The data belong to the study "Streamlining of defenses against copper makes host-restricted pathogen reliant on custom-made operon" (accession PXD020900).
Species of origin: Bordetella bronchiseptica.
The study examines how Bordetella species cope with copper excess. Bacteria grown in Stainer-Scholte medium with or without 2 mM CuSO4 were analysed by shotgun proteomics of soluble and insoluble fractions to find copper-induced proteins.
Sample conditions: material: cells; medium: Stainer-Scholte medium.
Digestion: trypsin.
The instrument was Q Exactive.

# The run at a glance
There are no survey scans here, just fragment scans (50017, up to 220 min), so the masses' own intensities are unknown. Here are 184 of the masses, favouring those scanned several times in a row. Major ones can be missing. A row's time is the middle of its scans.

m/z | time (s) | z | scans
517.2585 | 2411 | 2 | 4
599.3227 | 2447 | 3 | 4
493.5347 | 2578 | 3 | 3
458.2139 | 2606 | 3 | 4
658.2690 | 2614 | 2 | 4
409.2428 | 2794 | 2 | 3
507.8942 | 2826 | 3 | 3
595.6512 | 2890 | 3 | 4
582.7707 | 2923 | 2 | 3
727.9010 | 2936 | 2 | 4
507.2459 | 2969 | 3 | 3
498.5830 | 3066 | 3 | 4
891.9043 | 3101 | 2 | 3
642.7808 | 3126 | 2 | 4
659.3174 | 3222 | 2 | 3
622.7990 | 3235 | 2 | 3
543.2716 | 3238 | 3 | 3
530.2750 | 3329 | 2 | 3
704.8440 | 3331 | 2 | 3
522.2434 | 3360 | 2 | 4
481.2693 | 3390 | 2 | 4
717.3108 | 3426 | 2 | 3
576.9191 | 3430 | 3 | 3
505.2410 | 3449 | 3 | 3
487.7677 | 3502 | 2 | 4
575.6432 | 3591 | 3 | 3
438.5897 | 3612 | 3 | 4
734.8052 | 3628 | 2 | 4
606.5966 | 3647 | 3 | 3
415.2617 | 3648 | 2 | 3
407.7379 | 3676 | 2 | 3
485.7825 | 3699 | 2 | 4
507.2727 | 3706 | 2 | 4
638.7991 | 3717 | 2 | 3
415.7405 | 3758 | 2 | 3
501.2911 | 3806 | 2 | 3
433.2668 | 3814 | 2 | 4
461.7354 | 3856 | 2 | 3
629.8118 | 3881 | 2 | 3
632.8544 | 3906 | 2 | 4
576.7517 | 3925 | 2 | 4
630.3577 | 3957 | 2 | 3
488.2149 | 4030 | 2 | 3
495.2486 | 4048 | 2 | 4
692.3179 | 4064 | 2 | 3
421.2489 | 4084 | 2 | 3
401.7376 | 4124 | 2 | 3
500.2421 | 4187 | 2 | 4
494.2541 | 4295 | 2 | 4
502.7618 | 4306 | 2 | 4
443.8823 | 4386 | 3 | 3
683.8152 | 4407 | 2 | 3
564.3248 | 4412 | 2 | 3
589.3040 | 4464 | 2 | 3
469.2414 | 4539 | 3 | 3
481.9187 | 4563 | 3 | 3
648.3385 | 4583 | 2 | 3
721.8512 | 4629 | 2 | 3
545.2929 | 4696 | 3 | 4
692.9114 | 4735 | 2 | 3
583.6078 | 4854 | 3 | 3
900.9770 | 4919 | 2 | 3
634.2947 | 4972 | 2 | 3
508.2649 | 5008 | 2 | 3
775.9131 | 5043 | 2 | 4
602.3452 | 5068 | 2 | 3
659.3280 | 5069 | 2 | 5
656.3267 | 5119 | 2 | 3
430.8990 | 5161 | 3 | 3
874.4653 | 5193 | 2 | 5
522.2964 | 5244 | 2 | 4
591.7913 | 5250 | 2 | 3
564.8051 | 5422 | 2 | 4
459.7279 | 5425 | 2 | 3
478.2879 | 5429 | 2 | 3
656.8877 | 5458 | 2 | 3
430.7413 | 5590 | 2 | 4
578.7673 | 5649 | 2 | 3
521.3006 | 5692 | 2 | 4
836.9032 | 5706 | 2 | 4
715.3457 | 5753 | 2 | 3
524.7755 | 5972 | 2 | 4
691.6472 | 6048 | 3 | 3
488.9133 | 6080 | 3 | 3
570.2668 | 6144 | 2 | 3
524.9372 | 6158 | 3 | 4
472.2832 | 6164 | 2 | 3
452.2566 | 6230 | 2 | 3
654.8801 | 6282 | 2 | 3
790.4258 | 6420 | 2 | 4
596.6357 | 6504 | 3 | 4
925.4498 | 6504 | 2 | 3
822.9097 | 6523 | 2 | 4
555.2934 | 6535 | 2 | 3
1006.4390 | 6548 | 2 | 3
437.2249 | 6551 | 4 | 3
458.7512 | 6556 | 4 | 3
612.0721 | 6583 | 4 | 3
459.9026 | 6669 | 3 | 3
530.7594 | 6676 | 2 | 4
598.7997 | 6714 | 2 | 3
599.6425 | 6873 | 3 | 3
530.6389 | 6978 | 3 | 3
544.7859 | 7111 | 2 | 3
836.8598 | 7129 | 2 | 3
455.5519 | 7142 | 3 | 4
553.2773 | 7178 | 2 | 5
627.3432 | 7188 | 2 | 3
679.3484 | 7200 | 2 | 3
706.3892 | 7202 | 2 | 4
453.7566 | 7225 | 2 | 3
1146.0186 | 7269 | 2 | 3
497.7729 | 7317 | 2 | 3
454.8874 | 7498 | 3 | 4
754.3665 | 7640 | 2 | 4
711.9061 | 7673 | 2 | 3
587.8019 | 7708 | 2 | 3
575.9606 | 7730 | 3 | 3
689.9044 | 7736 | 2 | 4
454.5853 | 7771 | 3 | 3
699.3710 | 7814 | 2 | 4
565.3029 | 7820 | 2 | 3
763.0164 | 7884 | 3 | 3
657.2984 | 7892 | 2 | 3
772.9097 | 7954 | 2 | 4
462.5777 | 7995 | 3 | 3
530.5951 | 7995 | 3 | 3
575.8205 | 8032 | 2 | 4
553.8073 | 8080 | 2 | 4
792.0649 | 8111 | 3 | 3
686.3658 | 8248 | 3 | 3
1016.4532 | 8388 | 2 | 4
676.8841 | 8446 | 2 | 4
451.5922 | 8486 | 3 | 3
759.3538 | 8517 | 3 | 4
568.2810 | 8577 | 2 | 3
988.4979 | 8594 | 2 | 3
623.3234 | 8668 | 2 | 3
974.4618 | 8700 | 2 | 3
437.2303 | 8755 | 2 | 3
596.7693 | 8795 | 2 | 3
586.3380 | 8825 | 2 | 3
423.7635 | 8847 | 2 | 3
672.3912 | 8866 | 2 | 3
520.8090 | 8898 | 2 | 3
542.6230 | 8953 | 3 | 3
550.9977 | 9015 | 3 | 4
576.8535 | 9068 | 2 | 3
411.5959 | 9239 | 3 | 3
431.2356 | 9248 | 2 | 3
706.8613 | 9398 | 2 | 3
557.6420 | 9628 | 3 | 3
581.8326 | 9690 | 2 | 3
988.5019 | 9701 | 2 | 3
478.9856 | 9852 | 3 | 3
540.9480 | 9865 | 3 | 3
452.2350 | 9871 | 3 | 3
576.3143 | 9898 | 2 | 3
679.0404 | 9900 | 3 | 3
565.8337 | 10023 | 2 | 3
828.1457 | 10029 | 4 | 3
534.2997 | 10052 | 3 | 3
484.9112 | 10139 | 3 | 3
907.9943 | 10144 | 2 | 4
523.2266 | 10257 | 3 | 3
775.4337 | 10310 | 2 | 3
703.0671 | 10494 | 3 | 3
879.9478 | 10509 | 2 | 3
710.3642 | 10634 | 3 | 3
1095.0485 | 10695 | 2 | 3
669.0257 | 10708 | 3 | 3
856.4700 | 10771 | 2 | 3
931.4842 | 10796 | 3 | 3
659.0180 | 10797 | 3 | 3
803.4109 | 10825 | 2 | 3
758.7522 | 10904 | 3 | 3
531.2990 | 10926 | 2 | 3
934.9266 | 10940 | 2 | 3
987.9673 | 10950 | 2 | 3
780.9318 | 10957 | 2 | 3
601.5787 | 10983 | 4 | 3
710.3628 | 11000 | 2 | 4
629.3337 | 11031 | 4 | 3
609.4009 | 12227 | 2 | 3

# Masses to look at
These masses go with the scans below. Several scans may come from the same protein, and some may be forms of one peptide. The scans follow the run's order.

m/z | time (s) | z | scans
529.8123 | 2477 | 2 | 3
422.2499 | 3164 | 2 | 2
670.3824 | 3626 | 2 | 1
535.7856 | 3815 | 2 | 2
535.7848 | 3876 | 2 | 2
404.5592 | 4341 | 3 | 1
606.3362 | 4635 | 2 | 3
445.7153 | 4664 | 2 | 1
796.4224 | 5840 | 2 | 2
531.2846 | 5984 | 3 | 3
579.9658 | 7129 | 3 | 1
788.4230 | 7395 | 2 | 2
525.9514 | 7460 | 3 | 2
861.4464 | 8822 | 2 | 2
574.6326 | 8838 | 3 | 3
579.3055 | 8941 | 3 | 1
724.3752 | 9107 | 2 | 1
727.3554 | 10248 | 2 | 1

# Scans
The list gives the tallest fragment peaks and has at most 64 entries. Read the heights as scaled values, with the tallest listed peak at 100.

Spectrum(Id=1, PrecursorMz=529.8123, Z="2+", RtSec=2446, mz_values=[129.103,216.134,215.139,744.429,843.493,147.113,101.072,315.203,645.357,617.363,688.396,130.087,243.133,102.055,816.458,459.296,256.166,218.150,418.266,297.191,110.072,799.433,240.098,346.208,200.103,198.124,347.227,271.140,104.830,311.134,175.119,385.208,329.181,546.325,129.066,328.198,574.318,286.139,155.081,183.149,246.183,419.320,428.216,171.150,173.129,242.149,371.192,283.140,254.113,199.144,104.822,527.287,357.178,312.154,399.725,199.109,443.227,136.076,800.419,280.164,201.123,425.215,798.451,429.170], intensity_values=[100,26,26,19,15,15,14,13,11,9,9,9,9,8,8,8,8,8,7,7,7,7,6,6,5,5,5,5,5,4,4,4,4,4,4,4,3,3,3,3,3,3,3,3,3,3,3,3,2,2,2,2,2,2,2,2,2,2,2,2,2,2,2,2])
Best match: SKVVADLQAK
Confidence: firm
Next best: none
Peaks accounted for: 147.113 = y1 +K; 218.150 = y2 +A; 346.208 = y3 +Q; 459.296 = y4 +L; 574.318 = y5 +D; 645.357 = y6 +A; 744.429 = y7 +V; 843.493 = y8 +V; 216.134 = b2 +SK; 315.203 = b3 +V; 129.103 = y1-H2O; 130.087 = y1-NH3; 201.123 = y2-NH3; 328.198 = y3-H2O; 329.181 = y3-NH3; 198.124 = b2-H2O; 199.109 = b2-NH3; 297.191 = b3-H2O; 286.139 = int. VAD; 357.178 = int. DLQ; 385.208 = int. VVAD; 428.216 = int. ADLQ; 101.072 = imm Q
Apparently also in the isolation window: LEQAAQATVK [z=2] - 243.133 = b2; 246.183 = y2; 347.227 = y3; 371.192 = b3; 418.266 = y4; 546.325 = y5; 617.363 = y6; 688.396 = y7; 816.458 = y8

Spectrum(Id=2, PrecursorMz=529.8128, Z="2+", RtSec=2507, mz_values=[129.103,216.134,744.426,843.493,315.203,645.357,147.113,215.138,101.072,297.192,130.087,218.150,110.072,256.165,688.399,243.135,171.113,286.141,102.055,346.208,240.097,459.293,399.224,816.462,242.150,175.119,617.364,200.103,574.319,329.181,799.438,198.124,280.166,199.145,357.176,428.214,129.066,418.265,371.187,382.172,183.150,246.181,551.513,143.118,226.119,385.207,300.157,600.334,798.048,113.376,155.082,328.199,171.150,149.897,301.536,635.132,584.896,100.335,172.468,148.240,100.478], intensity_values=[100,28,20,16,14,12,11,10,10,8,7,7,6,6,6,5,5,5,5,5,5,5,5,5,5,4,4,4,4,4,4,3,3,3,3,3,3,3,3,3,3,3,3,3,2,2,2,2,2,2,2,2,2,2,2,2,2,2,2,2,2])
Same precursor as scan 1. Recurring here: that scan's y1, y2, y3, y4, y5, y6, y7 and y8.
Best match: SKVVADLQAK
Confidence: firm
Next best: none
Peaks accounted for: 147.113 = y1 +K; 218.150 = y2 +A; 346.208 = y3 +Q; 459.293 = y4 +L; 574.319 = y5 +D; 645.357 = y6 +A; 744.426 = y7 +V; 843.493 = y8 +V; 216.134 = b2 +SK; 315.203 = b3 +V; 600.334 = b6 +VAD; 129.103 = y1-H2O; 130.087 = y1-NH3; 328.199 = y3-H2O; 329.181 = y3-NH3; 198.124 = b2-H2O; 297.192 = b3-H2O; 286.141 = int. VAD; 300.157 = int. ADL; 357.176 = int. DLQ; 385.207 = int. VVAD; 399.224 = int. VADL; 428.214 = int. ADLQ; 101.072 = imm Q

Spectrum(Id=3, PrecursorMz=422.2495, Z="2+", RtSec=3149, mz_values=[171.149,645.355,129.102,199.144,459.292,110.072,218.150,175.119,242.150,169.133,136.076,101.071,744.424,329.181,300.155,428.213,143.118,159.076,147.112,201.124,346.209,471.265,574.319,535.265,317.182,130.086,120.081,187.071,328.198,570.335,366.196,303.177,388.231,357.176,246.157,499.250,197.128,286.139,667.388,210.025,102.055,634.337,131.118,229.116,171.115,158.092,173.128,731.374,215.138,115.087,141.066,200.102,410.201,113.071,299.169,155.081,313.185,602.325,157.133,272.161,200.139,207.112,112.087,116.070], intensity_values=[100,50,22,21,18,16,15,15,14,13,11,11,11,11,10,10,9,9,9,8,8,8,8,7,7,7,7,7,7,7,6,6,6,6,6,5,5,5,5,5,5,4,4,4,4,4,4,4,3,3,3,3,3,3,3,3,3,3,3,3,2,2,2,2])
Against scan 1, this peptide measures about 215.13 Da lighter. Shared peaks include that scan's y1, y2, y3, y4, y5, y6 and y7.
Best match: VVADLQAK
Confidence: firm
Next best: none
Peaks accounted for: 147.112 = y1 +K; 218.150 = y2 +A; 346.209 = y3 +Q; 459.292 = y4 +L; 574.319 = y5 +D; 645.355 = y6 +A; 744.424 = y7 +V; 199.144 = b2 +VV; 129.102 = y1-H2O; 130.086 = y1-NH3; 200.139 = y2-H2O; 201.124 = y2-NH3; 328.198 = y3-H2O; 329.181 = y3-NH3; 171.149 = a2; 159.076 = int. AD-CO; 187.071 = int. AD; 200.102 = int. QA; 229.116 = int. DL; 242.150 = int. LQ; 286.139 = int. VAD; 300.155 = int. ADL; 313.185 = int. LQA; 357.176 = int. DLQ; 428.213 = int. ADLQ; 101.071 = imm Q

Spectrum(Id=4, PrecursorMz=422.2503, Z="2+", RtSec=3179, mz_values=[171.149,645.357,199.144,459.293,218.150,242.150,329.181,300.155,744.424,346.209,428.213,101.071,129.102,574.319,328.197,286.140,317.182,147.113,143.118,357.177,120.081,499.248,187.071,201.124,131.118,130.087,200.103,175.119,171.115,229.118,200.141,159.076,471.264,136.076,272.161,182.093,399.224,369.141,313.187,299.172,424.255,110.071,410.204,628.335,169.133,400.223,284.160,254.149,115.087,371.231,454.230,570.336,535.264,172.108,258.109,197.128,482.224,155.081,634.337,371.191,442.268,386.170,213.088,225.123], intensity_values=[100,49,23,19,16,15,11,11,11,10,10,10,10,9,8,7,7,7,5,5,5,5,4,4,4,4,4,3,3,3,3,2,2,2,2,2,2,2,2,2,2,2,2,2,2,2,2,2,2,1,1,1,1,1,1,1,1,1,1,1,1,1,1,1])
The same precursor as scan 3. The peaks in common include that scan's b2, y1, y2, y3, y4, y5, y6 and y7.
Best match: VVADLQAK
Confidence: firm
Next best: none
Peaks accounted for: 147.113 = y1 +K; 218.150 = y2 +A; 346.209 = y3 +Q; 459.293 = y4 +L; 574.319 = y5 +D; 645.357 = y6 +A; 744.424 = y7 +V; 199.144 = b2 +VV; 129.102 = y1-H2O; 130.087 = y1-NH3; 200.141 = y2-H2O; 201.124 = y2-NH3; 328.197 = y3-H2O; 329.181 = y3-NH3; 442.268 = y4-NH3; 628.335 = y6-NH3; 171.149 = a2; 159.076 = int. AD-CO; 172.108 = int. QA-CO; 187.071 = int. AD; 200.103 = int. QA; 229.118 = int. DL; 242.150 = int. LQ; 286.140 = int. VAD; 300.155 = int. ADL; 313.187 = int. LQA; 357.177 = int. DLQ; 399.224 = int. VADL; 428.213 = int. ADLQ; 101.071 = imm Q

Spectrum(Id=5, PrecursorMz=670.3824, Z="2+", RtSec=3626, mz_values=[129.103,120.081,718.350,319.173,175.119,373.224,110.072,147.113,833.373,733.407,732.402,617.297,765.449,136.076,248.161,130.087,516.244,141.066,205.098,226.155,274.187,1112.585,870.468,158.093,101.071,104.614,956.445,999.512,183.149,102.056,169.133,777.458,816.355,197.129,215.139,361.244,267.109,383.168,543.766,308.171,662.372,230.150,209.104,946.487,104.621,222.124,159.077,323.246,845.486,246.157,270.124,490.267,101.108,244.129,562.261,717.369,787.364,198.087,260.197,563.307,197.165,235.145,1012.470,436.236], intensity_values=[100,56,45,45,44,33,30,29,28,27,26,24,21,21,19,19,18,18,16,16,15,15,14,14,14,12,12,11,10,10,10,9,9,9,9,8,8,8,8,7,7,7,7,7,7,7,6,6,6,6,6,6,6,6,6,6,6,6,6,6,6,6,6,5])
Best match: KVIEHAVSDLTK
Confidence: firm
Next best: none
Peaks accounted for: 147.113 = y1 +K; 248.161 = y2 +T; 361.244 = y3 +L; 563.307 = y5 +SD; 662.372 = y6 +V; 733.407 = y7 +A; 870.468 = y8 +H; 999.512 = y9 +E; 1112.585 = y10 +I; 777.458 = b7; 490.267 = b9 2+ +SD; 129.103 = y1-H2O; 130.087 = y1-NH3; 230.150 = y2-H2O; 323.246 = b3-H2O; 101.108 = a1; 308.171 = int. HAV; 102.056 = imm E; 110.072 = imm H

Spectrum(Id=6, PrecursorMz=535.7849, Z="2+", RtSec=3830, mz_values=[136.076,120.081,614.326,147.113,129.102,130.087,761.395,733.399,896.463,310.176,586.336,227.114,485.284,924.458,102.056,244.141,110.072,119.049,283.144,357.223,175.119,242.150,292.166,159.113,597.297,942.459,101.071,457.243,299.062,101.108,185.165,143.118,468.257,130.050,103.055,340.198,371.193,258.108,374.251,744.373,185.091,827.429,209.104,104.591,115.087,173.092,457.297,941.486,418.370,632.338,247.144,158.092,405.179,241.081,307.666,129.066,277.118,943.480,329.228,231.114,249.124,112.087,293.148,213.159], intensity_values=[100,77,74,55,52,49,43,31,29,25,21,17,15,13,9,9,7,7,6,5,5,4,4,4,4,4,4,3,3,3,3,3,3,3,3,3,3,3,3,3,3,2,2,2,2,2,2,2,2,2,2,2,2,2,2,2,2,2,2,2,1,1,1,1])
Best match: SRLQEFYK
Confidence: firm
Next best: none
Peaks accounted for: 147.113 = y1 +K; 310.176 = y2 +Y; 457.243 = y3 +F; 827.429 = y6 +LQE; 244.141 = b2 +SR; 357.223 = b3 +L; 485.284 = b4 +Q; 614.326 = b5 +E; 307.666 = b5 2+; 761.395 = b6 +F; 924.458 = b7 +Y; 129.102 = y1-H2O; 130.087 = y1-NH3; 292.166 = y2-H2O; 293.148 = y2-NH3; 227.114 = b2-NH3; 340.198 = b3-NH3; 468.257 = b4-NH3; 597.297 = b5-NH3; 744.373 = b6-NH3; 329.228 = a3; 586.336 = a5; 733.399 = a6; 896.463 = a7; 242.150 = int. LQ; 249.124 = int. EF-CO; 258.108 = int. QE; 277.118 = int. EF; 371.193 = int. LQE; 405.179 = int. QEF; 101.071 = imm Q; 101.108 = imm K; 102.056 = imm E; 112.087 = imm R-NH3; 120.081 = imm F; 136.076 = imm Y

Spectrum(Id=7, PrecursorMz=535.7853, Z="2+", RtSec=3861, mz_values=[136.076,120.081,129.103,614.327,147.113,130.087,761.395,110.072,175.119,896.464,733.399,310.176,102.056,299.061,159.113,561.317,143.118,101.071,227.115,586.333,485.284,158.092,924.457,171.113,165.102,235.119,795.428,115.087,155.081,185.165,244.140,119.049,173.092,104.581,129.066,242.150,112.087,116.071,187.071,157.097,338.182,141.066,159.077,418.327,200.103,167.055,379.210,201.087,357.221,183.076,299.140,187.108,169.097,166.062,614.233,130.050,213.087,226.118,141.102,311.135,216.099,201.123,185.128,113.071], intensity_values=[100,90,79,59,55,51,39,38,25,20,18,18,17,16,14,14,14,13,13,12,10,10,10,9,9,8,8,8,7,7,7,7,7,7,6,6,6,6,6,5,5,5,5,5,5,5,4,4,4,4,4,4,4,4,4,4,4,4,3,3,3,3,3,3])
The same precursor as scan 6. Shared peaks include that scan's b2, b3, b4, b5, b6, b7, y1 and y2.
Best match: SRLQEFYK
Confidence: firm
Next best: none
Peaks accounted for: 147.113 = y1 +K; 310.176 = y2 +Y; 244.140 = b2 +SR; 357.221 = b3 +L; 485.284 = b4 +Q; 614.327 = b5 +E; 761.395 = b6 +F; 924.457 = b7 +Y; 129.103 = y1-H2O; 130.087 = y1-NH3; 227.115 = b2-NH3; 586.333 = a5; 733.399 = a6; 896.464 = a7; 242.150 = int. LQ; 101.071 = imm Q; 102.056 = imm E; 112.087 = imm R-NH3; 120.081 = imm F; 136.076 = imm Y

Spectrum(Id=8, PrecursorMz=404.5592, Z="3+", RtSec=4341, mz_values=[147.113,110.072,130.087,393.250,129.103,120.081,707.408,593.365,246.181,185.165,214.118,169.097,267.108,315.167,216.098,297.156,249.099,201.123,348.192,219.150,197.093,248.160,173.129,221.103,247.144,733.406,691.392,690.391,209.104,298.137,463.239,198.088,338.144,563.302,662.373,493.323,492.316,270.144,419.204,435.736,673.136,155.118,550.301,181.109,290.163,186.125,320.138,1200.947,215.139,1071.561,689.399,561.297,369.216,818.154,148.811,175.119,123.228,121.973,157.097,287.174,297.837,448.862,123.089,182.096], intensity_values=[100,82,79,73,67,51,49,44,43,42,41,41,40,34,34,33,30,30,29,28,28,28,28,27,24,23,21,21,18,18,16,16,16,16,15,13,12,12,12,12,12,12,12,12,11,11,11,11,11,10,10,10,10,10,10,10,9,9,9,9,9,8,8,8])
Relative to scan 5, this peptide measures about 128.09 Da lighter. The peaks in common include that scan's y1, y2, y5, y6 and y7.
Best match: VIEHAVSDLTK
Confidence: firm
Next best: none
Peaks accounted for: 147.113 = y1 +K; 248.160 = y2 +T; 563.302 = y5 +SDL; 662.373 = y6 +V; 733.406 = y7 +A; 435.736 = y8 2+ +H; 550.301 = b5; 129.103 = y1-H2O; 130.087 = y1-NH3; 185.165 = a2; 338.144 = int. EHA; 110.072 = imm H
Apparently also in the isolation window: VNTVFVK [z=2] - 214.118 = b2; 246.181 = y2; 315.167 = b3; 393.250 = y3; 492.316 = y4; 593.365 = y5; 707.408 = y6

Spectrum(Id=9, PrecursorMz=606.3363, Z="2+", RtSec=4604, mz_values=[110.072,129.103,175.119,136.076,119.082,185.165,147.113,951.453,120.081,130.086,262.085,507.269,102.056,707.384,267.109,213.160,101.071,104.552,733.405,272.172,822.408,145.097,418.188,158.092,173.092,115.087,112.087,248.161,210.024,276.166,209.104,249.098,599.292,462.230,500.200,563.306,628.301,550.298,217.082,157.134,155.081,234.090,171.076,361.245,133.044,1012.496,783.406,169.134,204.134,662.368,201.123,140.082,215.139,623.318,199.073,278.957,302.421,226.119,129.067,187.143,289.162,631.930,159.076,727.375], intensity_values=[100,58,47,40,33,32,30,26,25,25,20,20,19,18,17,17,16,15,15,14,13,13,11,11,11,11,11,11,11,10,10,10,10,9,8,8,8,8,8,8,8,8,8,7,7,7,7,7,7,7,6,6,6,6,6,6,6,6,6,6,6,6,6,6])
Same neutral mass as scan 8, at another charge, but 4 min later. Recurring here: that scan's b5, y1, y2, y5, y6 and y7.
Best match: VIEHAVSDLTK
Confidence: firm
Next best: none
Peaks accounted for: 147.113 = y1 +K; 248.161 = y2 +T; 361.245 = y3 +L; 563.306 = y5 +SD; 662.368 = y6 +V; 733.405 = y7 +A; 213.160 = b2 +VI; 550.298 = b5 +EHA; 129.103 = y1-H2O; 130.086 = y1-NH3; 185.165 = a2; 102.056 = imm E; 110.072 = imm H
Apparently also in the isolation window: TC(cam)EDTVFANR [z=2] - 175.119 = y1; 262.085 = b2; 289.162 = y2; 507.269 = y4; 707.384 = y6; 822.408 = y7; 951.453 = y8

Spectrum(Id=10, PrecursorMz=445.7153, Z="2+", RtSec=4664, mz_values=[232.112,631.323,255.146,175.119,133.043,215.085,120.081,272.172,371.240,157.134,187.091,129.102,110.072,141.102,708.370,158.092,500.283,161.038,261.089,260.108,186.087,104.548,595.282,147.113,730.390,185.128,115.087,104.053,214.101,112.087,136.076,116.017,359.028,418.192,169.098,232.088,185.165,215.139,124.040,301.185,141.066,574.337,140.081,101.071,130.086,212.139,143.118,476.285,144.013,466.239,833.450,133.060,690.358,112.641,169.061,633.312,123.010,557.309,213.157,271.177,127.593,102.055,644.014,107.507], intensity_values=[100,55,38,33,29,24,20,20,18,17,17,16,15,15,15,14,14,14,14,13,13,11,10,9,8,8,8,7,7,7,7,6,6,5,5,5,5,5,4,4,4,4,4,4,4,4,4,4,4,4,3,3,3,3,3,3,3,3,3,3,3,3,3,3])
Best match: C(cam)VMEVPR
Confidence: firm
Next best: none
Peaks accounted for: 175.119 = y1 +R; 272.172 = y2 +P; 371.240 = y3 +V; 500.283 = y4 +E; 631.323 = y5 +M; 730.390 = y6 +V; 260.108 = b2 +C(cam)V; 158.092 = y1-NH3; 255.146 = y2-NH3; 133.043 = a1; 232.112 = a2; 261.089 = int. ME; 102.055 = imm E; 104.053 = imm M; 112.087 = imm R-NH3

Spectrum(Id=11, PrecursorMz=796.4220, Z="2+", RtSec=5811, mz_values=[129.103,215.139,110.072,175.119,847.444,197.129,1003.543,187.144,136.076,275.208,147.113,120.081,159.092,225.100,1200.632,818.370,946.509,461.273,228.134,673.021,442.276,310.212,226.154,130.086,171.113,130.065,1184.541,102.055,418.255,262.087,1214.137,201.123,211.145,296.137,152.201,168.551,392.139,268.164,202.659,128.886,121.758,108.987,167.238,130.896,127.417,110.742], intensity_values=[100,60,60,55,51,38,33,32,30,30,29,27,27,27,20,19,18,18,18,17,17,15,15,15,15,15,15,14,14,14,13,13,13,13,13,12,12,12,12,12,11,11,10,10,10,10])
Best match: ITLNM(ox)GVSEAVADKK
Confidence: firm
Next best: none
Peaks accounted for: 147.113 = y1 +K; 275.208 = y2 +K; 461.273 = y4 +AD; 1003.543 = y10; 215.139 = b2 +IT; 129.103 = y1-H2O; 130.086 = y1-NH3; 197.129 = b2-H2O; 310.212 = b3-H2O; 187.144 = a2; 102.055 = imm E

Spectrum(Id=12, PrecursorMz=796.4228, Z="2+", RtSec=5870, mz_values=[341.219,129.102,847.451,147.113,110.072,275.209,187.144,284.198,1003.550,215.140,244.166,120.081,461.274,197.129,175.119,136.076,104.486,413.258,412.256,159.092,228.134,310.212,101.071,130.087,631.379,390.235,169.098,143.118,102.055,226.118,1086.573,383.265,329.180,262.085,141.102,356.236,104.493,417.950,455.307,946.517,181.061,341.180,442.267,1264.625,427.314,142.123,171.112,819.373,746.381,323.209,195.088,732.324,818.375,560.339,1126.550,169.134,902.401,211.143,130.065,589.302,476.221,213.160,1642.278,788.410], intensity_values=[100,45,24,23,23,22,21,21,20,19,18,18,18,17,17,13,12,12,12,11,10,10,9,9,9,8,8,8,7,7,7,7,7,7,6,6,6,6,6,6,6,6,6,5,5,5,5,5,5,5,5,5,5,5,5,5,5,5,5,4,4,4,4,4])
Same precursor as scan 11. The peaks in common include that scan's b2, y1, y2, y4 and y10.
Best match: ITLNM(ox)GVSEAVADKK
Confidence: firm
Next best: none
Peaks accounted for: 147.113 = y1 +K; 275.209 = y2 +K; 390.235 = y3 +D; 461.274 = y4 +A; 560.339 = y5 +V; 631.379 = y6 +A; 847.451 = y8 +SE; 946.517 = y9 +V; 1003.550 = y10 +G; 1264.625 = y12 +NM(ox); 215.140 = b2 +IT; 442.267 = b4 +LN; 589.302 = b5 +M(ox); 129.102 = y1-H2O; 130.087 = y1-NH3; 197.129 = b2-H2O; 310.212 = b3-H2O; 187.144 = a2; 329.180 = int. TLN; 476.221 = int. TLNM(ox); 102.055 = imm E

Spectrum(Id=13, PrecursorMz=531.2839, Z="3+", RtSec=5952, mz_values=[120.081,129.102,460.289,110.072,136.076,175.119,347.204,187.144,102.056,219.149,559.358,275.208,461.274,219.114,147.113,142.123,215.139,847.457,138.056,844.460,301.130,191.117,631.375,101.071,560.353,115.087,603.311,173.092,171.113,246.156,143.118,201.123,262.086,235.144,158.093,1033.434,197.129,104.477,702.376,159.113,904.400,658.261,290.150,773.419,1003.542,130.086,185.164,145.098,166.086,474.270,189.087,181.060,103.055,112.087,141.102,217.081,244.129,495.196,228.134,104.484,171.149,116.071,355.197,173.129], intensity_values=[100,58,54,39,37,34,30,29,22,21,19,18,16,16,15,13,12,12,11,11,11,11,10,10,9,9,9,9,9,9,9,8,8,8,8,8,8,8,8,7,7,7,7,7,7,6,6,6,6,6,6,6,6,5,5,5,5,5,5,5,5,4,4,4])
Same neutral mass as scan 11, at another charge, but 2 min later. Shared peaks include scan 11's b2, y1, y2, y4 and y10.
Best match: ITLNM(ox)GVSEAVADKK
Confidence: firm
Next best: none
Peaks accounted for: 147.113 = y1 +K; 275.208 = y2 +K; 461.274 = y4 +AD; 631.375 = y6 +AV; 847.457 = y8 +SE; 1003.542 = y10 +GV; 215.139 = b2 +IT; 129.102 = y1-H2O; 130.086 = y1-NH3; 197.129 = b2-H2O; 187.144 = a2; 102.056 = imm E
Apparently also in the isolation window: FVYHGANDEVITAR [z=3] - 175.119 = y1; 246.156 = y2; 347.204 = y3; 460.289 = y4; 559.358 = y5; 904.400 = b8; 1033.434 = b9

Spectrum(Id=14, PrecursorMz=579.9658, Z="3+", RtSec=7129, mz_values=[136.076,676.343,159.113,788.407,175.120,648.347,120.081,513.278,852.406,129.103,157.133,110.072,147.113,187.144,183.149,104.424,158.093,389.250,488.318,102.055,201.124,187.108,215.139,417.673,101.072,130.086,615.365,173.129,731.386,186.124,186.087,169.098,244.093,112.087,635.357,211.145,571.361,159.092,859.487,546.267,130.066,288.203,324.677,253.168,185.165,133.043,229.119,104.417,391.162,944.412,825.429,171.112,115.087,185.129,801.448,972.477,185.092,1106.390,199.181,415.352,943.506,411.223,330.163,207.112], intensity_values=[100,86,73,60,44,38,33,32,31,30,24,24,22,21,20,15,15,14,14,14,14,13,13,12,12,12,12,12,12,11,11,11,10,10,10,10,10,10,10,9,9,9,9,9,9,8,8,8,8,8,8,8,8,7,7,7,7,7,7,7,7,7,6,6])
Best match: IRENYPIGC(cam)M(ox)VTLR
Confidence: firm
Next best: none
Peaks accounted for: 175.120 = y1 +R; 288.203 = y2 +L; 389.250 = y3 +T; 488.318 = y4 +V; 635.357 = y5 +M(ox); 852.406 = y7 +GC(cam); 513.278 = b4; 676.343 = b5 +Y; 943.506 = b8 +PIG; 158.093 = y1-NH3; 186.124 = y3-H2O 2+; 571.361 = y5-CH4SO; 731.386 = y6-CH4SO; 788.407 = y7-CH4SO; 253.168 = b2-NH3; 330.163 = b5-NH3 2+; 648.347 = a5; 102.055 = imm E; 112.087 = imm R-NH3; 133.043 = imm C(cam); 136.076 = imm Y

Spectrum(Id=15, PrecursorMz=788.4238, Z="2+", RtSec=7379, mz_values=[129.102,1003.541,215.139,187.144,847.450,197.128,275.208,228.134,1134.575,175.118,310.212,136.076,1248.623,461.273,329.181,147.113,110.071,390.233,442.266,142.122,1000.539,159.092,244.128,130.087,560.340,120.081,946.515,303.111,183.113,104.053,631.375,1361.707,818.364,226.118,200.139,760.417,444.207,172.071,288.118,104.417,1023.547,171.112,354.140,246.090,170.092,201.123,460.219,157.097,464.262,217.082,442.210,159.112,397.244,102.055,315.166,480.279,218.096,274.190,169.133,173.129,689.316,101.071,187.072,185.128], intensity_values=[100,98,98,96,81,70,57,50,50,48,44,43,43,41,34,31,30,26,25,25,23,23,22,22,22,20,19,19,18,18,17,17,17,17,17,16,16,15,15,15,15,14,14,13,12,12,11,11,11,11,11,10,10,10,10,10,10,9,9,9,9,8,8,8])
Against scan 11, this peptide measures about 16.00 Da lighter. Shared peaks include scan 11's b2, y1, y2, y4 and y10.
Best match: ITLNMGVSEAVADKK
Confidence: firm
Next best: none
Peaks accounted for: 147.113 = y1 +K; 275.208 = y2 +K; 390.233 = y3 +D; 461.273 = y4 +A; 560.340 = y5 +V; 631.375 = y6 +A; 760.417 = y7 +E; 847.450 = y8 +S; 946.515 = y9 +V; 1003.541 = y10 +G; 1134.575 = y11 +M; 1248.623 = y12 +N; 1361.707 = y13 +L; 215.139 = b2 +IT; 442.266 = b4 +LN; 129.102 = y1-H2O; 130.087 = y1-NH3; 197.128 = b2-H2O; 310.212 = b3-H2O; 187.144 = a2; 157.097 = int. GV; 171.112 = int. AV; 187.072 = int. AD; 200.139 = int. LN-CO; 217.082 = int. SE; 218.096 = int. NM-CO; 228.134 = int. LN; 244.128 = int. DK; 246.090 = int. NM; 288.118 = int. SEA; 303.111 = int. NMG; 315.166 = int. ADK; 329.181 = int. TLN; 460.219 = int. TLNM; 102.055 = imm E; 104.053 = imm M

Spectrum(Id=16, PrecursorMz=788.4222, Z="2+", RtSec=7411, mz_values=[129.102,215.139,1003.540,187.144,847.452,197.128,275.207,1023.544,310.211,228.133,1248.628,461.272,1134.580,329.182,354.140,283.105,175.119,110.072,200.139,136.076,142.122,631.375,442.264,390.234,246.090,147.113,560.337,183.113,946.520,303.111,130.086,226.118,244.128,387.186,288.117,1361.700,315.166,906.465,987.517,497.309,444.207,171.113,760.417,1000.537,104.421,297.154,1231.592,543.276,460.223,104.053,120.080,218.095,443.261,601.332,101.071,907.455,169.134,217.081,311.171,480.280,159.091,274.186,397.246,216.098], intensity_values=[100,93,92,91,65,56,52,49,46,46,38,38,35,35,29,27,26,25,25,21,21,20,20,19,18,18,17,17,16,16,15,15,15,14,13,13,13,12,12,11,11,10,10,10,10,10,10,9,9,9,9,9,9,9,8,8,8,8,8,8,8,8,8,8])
The same precursor as scan 15. Shared peaks include scan 15's y6, y7, y8, y9, y10, y11, y12 and y13.
Best match: ITLNMGVSEAVADKK
Confidence: firm
Next best: none
Peaks accounted for: 147.113 = y1 +K; 275.207 = y2 +K; 390.234 = y3 +D; 461.272 = y4 +A; 560.337 = y5 +V; 631.375 = y6 +A; 760.417 = y7 +E; 847.452 = y8 +S; 946.520 = y9 +V; 1003.540 = y10 +G; 1134.580 = y11 +M; 1248.628 = y12 +N; 1361.700 = y13 +L; 215.139 = b2 +IT; 442.264 = b4 +LN; 129.102 = y1-H2O; 130.086 = y1-NH3; 443.261 = y4-H2O; 1231.592 = y12-NH3; 197.128 = b2-H2O; 310.211 = b3-H2O; 187.144 = a2; 171.113 = int. AV; 200.139 = int. LN-CO; 217.081 = int. SE; 218.095 = int. NM-CO; 228.133 = int. LN; 244.128 = int. DK; 246.090 = int. NM; 288.117 = int. SEA; 303.111 = int. NMG; 311.171 = int. TLN-H2O; 315.166 = int. ADK; 329.182 = int. TLN; 387.186 = int. VSEA; 460.223 = int. TLNM; 104.053 = imm M

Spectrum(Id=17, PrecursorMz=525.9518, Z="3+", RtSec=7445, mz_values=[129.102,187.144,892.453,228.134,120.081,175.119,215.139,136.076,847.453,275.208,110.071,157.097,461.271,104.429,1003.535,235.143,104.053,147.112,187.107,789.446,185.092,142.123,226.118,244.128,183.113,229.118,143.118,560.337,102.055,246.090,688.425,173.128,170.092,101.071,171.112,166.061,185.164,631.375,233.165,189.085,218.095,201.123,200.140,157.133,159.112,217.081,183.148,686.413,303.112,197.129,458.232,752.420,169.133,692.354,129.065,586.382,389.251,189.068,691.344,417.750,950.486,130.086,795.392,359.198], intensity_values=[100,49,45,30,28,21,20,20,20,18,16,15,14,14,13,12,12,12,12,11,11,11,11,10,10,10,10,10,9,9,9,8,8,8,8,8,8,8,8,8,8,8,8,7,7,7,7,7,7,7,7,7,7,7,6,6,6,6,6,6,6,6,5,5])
The same neutral mass as scan 15, in a different charge state. Shared peaks include that scan's b2, y1, y2, y4, y5, y6, y8 and y10.
Best match: ITLNMGVSEAVADKK
Confidence: firm
Next best: none
Peaks accounted for: 147.112 = y1 +K; 275.208 = y2 +K; 461.271 = y4 +AD; 560.337 = y5 +V; 631.375 = y6 +A; 847.453 = y8 +SE; 1003.535 = y10 +GV; 215.139 = b2 +IT; 129.102 = y1-H2O; 130.086 = y1-NH3; 187.107 = y3-NH3 2+; 197.129 = b2-H2O; 187.144 = a2; 226.118 = int. GVS-H2O; 244.128 = int. GVS; 303.112 = int. NMG; 102.055 = imm E; 104.053 = imm M

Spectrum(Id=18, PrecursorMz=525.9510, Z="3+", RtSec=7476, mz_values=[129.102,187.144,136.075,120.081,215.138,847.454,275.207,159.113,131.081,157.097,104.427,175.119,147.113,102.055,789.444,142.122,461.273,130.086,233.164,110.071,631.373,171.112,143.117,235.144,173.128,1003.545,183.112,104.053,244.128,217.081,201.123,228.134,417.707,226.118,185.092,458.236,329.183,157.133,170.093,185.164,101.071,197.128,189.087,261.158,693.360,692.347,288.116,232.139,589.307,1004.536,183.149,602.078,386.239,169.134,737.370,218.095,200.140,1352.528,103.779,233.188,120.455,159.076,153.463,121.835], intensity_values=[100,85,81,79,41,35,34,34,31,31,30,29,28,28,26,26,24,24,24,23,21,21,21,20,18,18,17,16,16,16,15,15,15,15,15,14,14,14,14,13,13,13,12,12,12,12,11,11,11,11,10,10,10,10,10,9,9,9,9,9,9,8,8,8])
The same neutral mass as scan 16, at another charge. The peaks in common include that scan's b2, y1, y2, y4, y6, y8 and y10.
Best match: ITLNMGVSEAVADKK
Confidence: firm
Next best: none
Peaks accounted for: 147.113 = y1 +K; 275.207 = y2 +K; 461.273 = y4 +AD; 631.373 = y6 +AV; 847.454 = y8 +SE; 1003.545 = y10 +GV; 215.138 = b2 +IT; 129.102 = y1-H2O; 130.086 = y1-NH3; 197.128 = b2-H2O; 187.144 = a2; 226.118 = int. GVS-H2O; 244.128 = int. GVS; 288.116 = int. SEA; 329.183 = int. TLN; 102.055 = imm E; 104.053 = imm M

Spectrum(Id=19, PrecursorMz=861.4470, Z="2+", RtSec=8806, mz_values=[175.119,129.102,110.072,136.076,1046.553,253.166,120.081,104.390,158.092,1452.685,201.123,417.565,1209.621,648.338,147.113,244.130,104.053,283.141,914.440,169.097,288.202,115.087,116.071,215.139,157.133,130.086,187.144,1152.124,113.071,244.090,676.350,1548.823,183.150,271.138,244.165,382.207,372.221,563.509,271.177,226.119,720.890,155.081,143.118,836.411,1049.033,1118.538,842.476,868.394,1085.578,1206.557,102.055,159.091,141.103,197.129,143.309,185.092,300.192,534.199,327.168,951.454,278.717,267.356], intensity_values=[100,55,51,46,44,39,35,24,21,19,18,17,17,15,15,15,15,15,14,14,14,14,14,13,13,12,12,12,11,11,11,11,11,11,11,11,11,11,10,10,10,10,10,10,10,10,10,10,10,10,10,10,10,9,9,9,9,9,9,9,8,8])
Compared with scan 14, this peptide measures about 16.00 Da lighter. Recurring here: that scan's b5, y1 and y2. Shifted by that mass: scan 14's y7 to 836.411.
Best match: IRENYPIGC(cam)MVTLR
Confidence: good
Next best: none
Peaks accounted for: 175.119 = y1 +R; 288.202 = y2 +L; 836.411 = y7; 1046.553 = y9 +PI; 1209.621 = y10 +Y; 1452.685 = y12 +EN; 676.350 = b5; 158.092 = y1-NH3; 271.177 = y2-NH3; 372.221 = y3-NH3; 253.166 = b2-NH3; 382.207 = b3-NH3; 102.055 = imm E; 104.053 = imm M; 136.076 = imm Y

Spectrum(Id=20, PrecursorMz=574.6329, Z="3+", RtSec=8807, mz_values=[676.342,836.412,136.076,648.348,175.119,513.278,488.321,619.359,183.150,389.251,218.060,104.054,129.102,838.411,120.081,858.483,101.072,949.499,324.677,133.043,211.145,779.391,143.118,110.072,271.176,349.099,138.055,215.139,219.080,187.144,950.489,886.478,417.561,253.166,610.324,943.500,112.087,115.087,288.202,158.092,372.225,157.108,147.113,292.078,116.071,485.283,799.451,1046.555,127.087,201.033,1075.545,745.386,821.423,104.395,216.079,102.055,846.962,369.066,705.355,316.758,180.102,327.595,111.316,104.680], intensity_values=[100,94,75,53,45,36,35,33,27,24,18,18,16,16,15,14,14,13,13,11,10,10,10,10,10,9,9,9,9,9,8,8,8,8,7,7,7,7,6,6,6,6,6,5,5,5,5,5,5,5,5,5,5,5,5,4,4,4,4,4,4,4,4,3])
The same neutral mass as scan 19, at another charge and at about the same time. Shared peaks include scan 19's b5, y1, y2, y7 and y9.
Best match: IRENYPIGC(cam)MVTLR
Confidence: firm
Next best: none
Peaks accounted for: 175.119 = y1 +R; 288.202 = y2 +L; 389.251 = y3 +T; 488.321 = y4 +V; 619.359 = y5 +M; 779.391 = y6 +C(cam); 836.412 = y7 +G; 949.499 = y8 +I; 1046.555 = y9 +P; 513.278 = b4; 676.342 = b5 +Y; 886.478 = b7 +PI; 943.500 = b8 +G; 157.108 = y1-H2O; 158.092 = y1-NH3; 271.176 = y2-NH3; 372.225 = y3-NH3; 253.166 = b2-NH3; 127.087 = b2-NH3 2+; 485.283 = a4; 648.348 = a5; 858.483 = a7; 183.150 = int. PI-CO; 187.144 = int. TL-CO; 211.145 = int. PI; 215.139 = int. TL; 218.060 = int. GC(cam); 292.078 = int. C(cam)M; 349.099 = int. GC(cam)M; 102.055 = imm E; 104.054 = imm M; 112.087 = imm R-NH3; 133.043 = imm C(cam); 136.076 = imm Y

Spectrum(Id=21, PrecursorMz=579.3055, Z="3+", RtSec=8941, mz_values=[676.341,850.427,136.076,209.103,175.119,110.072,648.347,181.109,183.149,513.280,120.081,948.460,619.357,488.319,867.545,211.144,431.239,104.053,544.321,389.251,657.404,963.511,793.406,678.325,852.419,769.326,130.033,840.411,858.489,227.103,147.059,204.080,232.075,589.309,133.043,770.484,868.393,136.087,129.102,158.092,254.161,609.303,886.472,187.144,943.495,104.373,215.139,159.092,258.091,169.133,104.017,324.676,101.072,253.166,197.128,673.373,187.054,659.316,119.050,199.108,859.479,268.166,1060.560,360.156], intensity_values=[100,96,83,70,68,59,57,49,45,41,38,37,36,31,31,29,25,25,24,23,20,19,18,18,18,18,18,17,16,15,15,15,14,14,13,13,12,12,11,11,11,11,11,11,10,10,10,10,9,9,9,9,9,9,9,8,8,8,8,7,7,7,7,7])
Against scan 19, this peptide measures about 14.02 Da heavier. Shared peaks include scan 19's b5 and y1. Moved by the same mass: scan 19's y7 to 850.427, y9 to 1060.560.
Best match: IRENYPIGC(pam)MVTLR
Confidence: good
Next best: none
Peaks accounted for: 175.119 = y1 +R; 389.251 = y3 +TL; 488.319 = y4 +V; 619.357 = y5 +M; 793.406 = y6 +C(pam); 850.427 = y7 +G; 963.511 = y8 +I; 1060.560 = y9 +P; 513.280 = b4; 676.341 = b5 +Y; 886.472 = b7 +PI; 943.495 = b8 +G; 158.092 = y1-NH3; 253.166 = b2-NH3; 659.316 = b5-NH3; 648.347 = a5; 858.489 = a7; 183.149 = int. PI-CO; 187.144 = int. TL-CO; 197.128 = int. TL-H2O; 204.080 = int. GC(pam)-CO; 211.144 = int. PI; 215.139 = int. TL; 232.075 = int. GC(pam); 268.166 = int. PIG; 104.053 = imm M; 136.076 = imm Y

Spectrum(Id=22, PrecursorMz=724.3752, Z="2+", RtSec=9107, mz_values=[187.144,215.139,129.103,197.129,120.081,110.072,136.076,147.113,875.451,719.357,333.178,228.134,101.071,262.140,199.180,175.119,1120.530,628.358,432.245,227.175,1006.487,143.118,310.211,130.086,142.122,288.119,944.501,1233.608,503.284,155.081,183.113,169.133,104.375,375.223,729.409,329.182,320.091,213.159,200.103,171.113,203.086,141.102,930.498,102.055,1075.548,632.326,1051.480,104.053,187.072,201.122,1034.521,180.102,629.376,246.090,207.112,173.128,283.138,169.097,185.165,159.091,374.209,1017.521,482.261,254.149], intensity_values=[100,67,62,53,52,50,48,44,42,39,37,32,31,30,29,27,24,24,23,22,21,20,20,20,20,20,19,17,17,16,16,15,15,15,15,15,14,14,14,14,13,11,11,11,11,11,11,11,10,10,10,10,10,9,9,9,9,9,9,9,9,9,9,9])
Against scan 16, the neutral mass is about 128.09 Da lighter. The peaks in common include that scan's b2 and y1. Shifted by that mass: that scan's y3 to 262.140 (y2 here), y4 to 333.178 (y3 here), y5 to 432.245 (y4 here), y6 to 503.284 (y5 here), y7 to 632.326 (y6 here).
Best match: ITLNMGVSEAVADK
Confidence: firm
Next best: none
Peaks accounted for: 147.113 = y1 +K; 262.140 = y2 +D; 333.178 = y3 +A; 432.245 = y4 +V; 503.284 = y5 +A; 632.326 = y6 +E; 719.357 = y7 +S; 875.451 = y9 +GV; 1006.487 = y10 +M; 1120.530 = y11 +N; 1233.608 = y12 +L; 215.139 = b2 +IT; 129.103 = y1-H2O; 130.086 = y1-NH3; 197.129 = b2-H2O; 310.211 = b3-H2O; 187.144 = a2; 143.118 = int. AV-CO; 171.113 = int. AV; 187.072 = int. AD; 228.134 = int. LN; 246.090 = int. NM; 288.119 = int. SEA; 329.182 = int. TLN; 102.055 = imm E; 104.053 = imm M
Apparently also in the isolation window: LLM(ox)MTNTPGVLDK [z=2] - 227.175 = b2; 374.209 = b3; 375.223 = y3; 729.409 = y7; 944.501 = y9; 1075.548 = y10

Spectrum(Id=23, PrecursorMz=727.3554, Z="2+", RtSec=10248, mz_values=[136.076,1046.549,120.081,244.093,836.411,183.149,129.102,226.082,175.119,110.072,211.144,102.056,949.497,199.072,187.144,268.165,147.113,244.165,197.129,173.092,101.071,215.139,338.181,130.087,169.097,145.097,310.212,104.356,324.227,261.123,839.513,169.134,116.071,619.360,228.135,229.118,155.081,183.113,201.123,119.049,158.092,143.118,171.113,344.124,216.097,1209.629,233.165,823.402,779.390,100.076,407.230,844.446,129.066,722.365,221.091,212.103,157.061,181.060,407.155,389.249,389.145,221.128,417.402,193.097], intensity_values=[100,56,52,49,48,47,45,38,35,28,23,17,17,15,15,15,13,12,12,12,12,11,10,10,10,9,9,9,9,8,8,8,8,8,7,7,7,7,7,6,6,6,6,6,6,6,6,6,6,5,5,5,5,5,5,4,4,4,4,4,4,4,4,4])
Best match: ENYPIGC(cam)MVTLR at M+1
Confidence: firm
Next best: none
Peaks accounted for: 175.119 = y1 +R; 389.249 = y3 +TL; 619.360 = y5 +MV; 779.390 = y6 +C(cam); 836.411 = y7 +G; 949.497 = y8 +I; 1046.549 = y9 +P; 244.093 = b2 +EN; 407.155 = b3 +Y; 158.092 = y1-NH3; 226.082 = b2-H2O; 389.145 = b3-H2O; 102.056 = a1; 216.097 = a2; 143.118 = int. IG-CO; 171.113 = int. IG; 183.113 = int. VT-H2O; 183.149 = int. PI-CO; 187.144 = int. TL-CO; 197.129 = int. TL-H2O; 201.123 = int. VT; 211.144 = int. PI; 215.139 = int. TL; 261.123 = int. YP; 268.165 = int. PIG; 136.076 = imm Y

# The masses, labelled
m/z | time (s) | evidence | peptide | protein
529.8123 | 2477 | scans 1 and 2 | SKVVADLQAK | rplE
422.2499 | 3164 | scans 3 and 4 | VVADLQAK | rplE
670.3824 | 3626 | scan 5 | KVIEHAVSDLTK | rplE
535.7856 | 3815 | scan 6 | SRLQEFYK | rplE
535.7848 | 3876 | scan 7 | SRLQEFYK | rplE
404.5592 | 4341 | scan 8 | VIEHAVSDLTK | rplE
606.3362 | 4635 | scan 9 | VIEHAVSDLTK | rplE
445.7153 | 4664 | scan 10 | C(cam)VMEVPR | rplE
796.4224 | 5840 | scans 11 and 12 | ITLNM(ox)GVSEAVADKK | rplE
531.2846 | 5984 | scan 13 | ITLNM(ox)GVSEAVADKK | rplE
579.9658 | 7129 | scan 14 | IRENYPIGC(cam)M(ox)VTLR | rplE
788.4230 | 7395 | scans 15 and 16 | ITLNMGVSEAVADKK | rplE
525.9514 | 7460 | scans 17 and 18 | ITLNMGVSEAVADKK | rplE
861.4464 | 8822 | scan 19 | IRENYPIGC(cam)MVTLR | rplE
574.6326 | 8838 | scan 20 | IRENYPIGC(cam)MVTLR | rplE
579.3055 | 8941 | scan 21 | IRENYPIGC(pam)MVTLR | rplE
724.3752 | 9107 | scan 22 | ITLNMGVSEAVADK | rplE
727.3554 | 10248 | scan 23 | ENYPIGC(cam)MVTLR at M+1 | rplE

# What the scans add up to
- Scans 1, 2, 3, 4, 5, 6, 7, 8, 9, 10, 11, 12, 13, 14, 15, 16, 17, 18, 19, 20, 21, 22 and 23: 10 peptides of Large ribosomal subunit protein uL5 (rplE, Q7WRB1). These scans cover residues 2-19, 24-30, 34-59 and 79-92 of its 179 residues.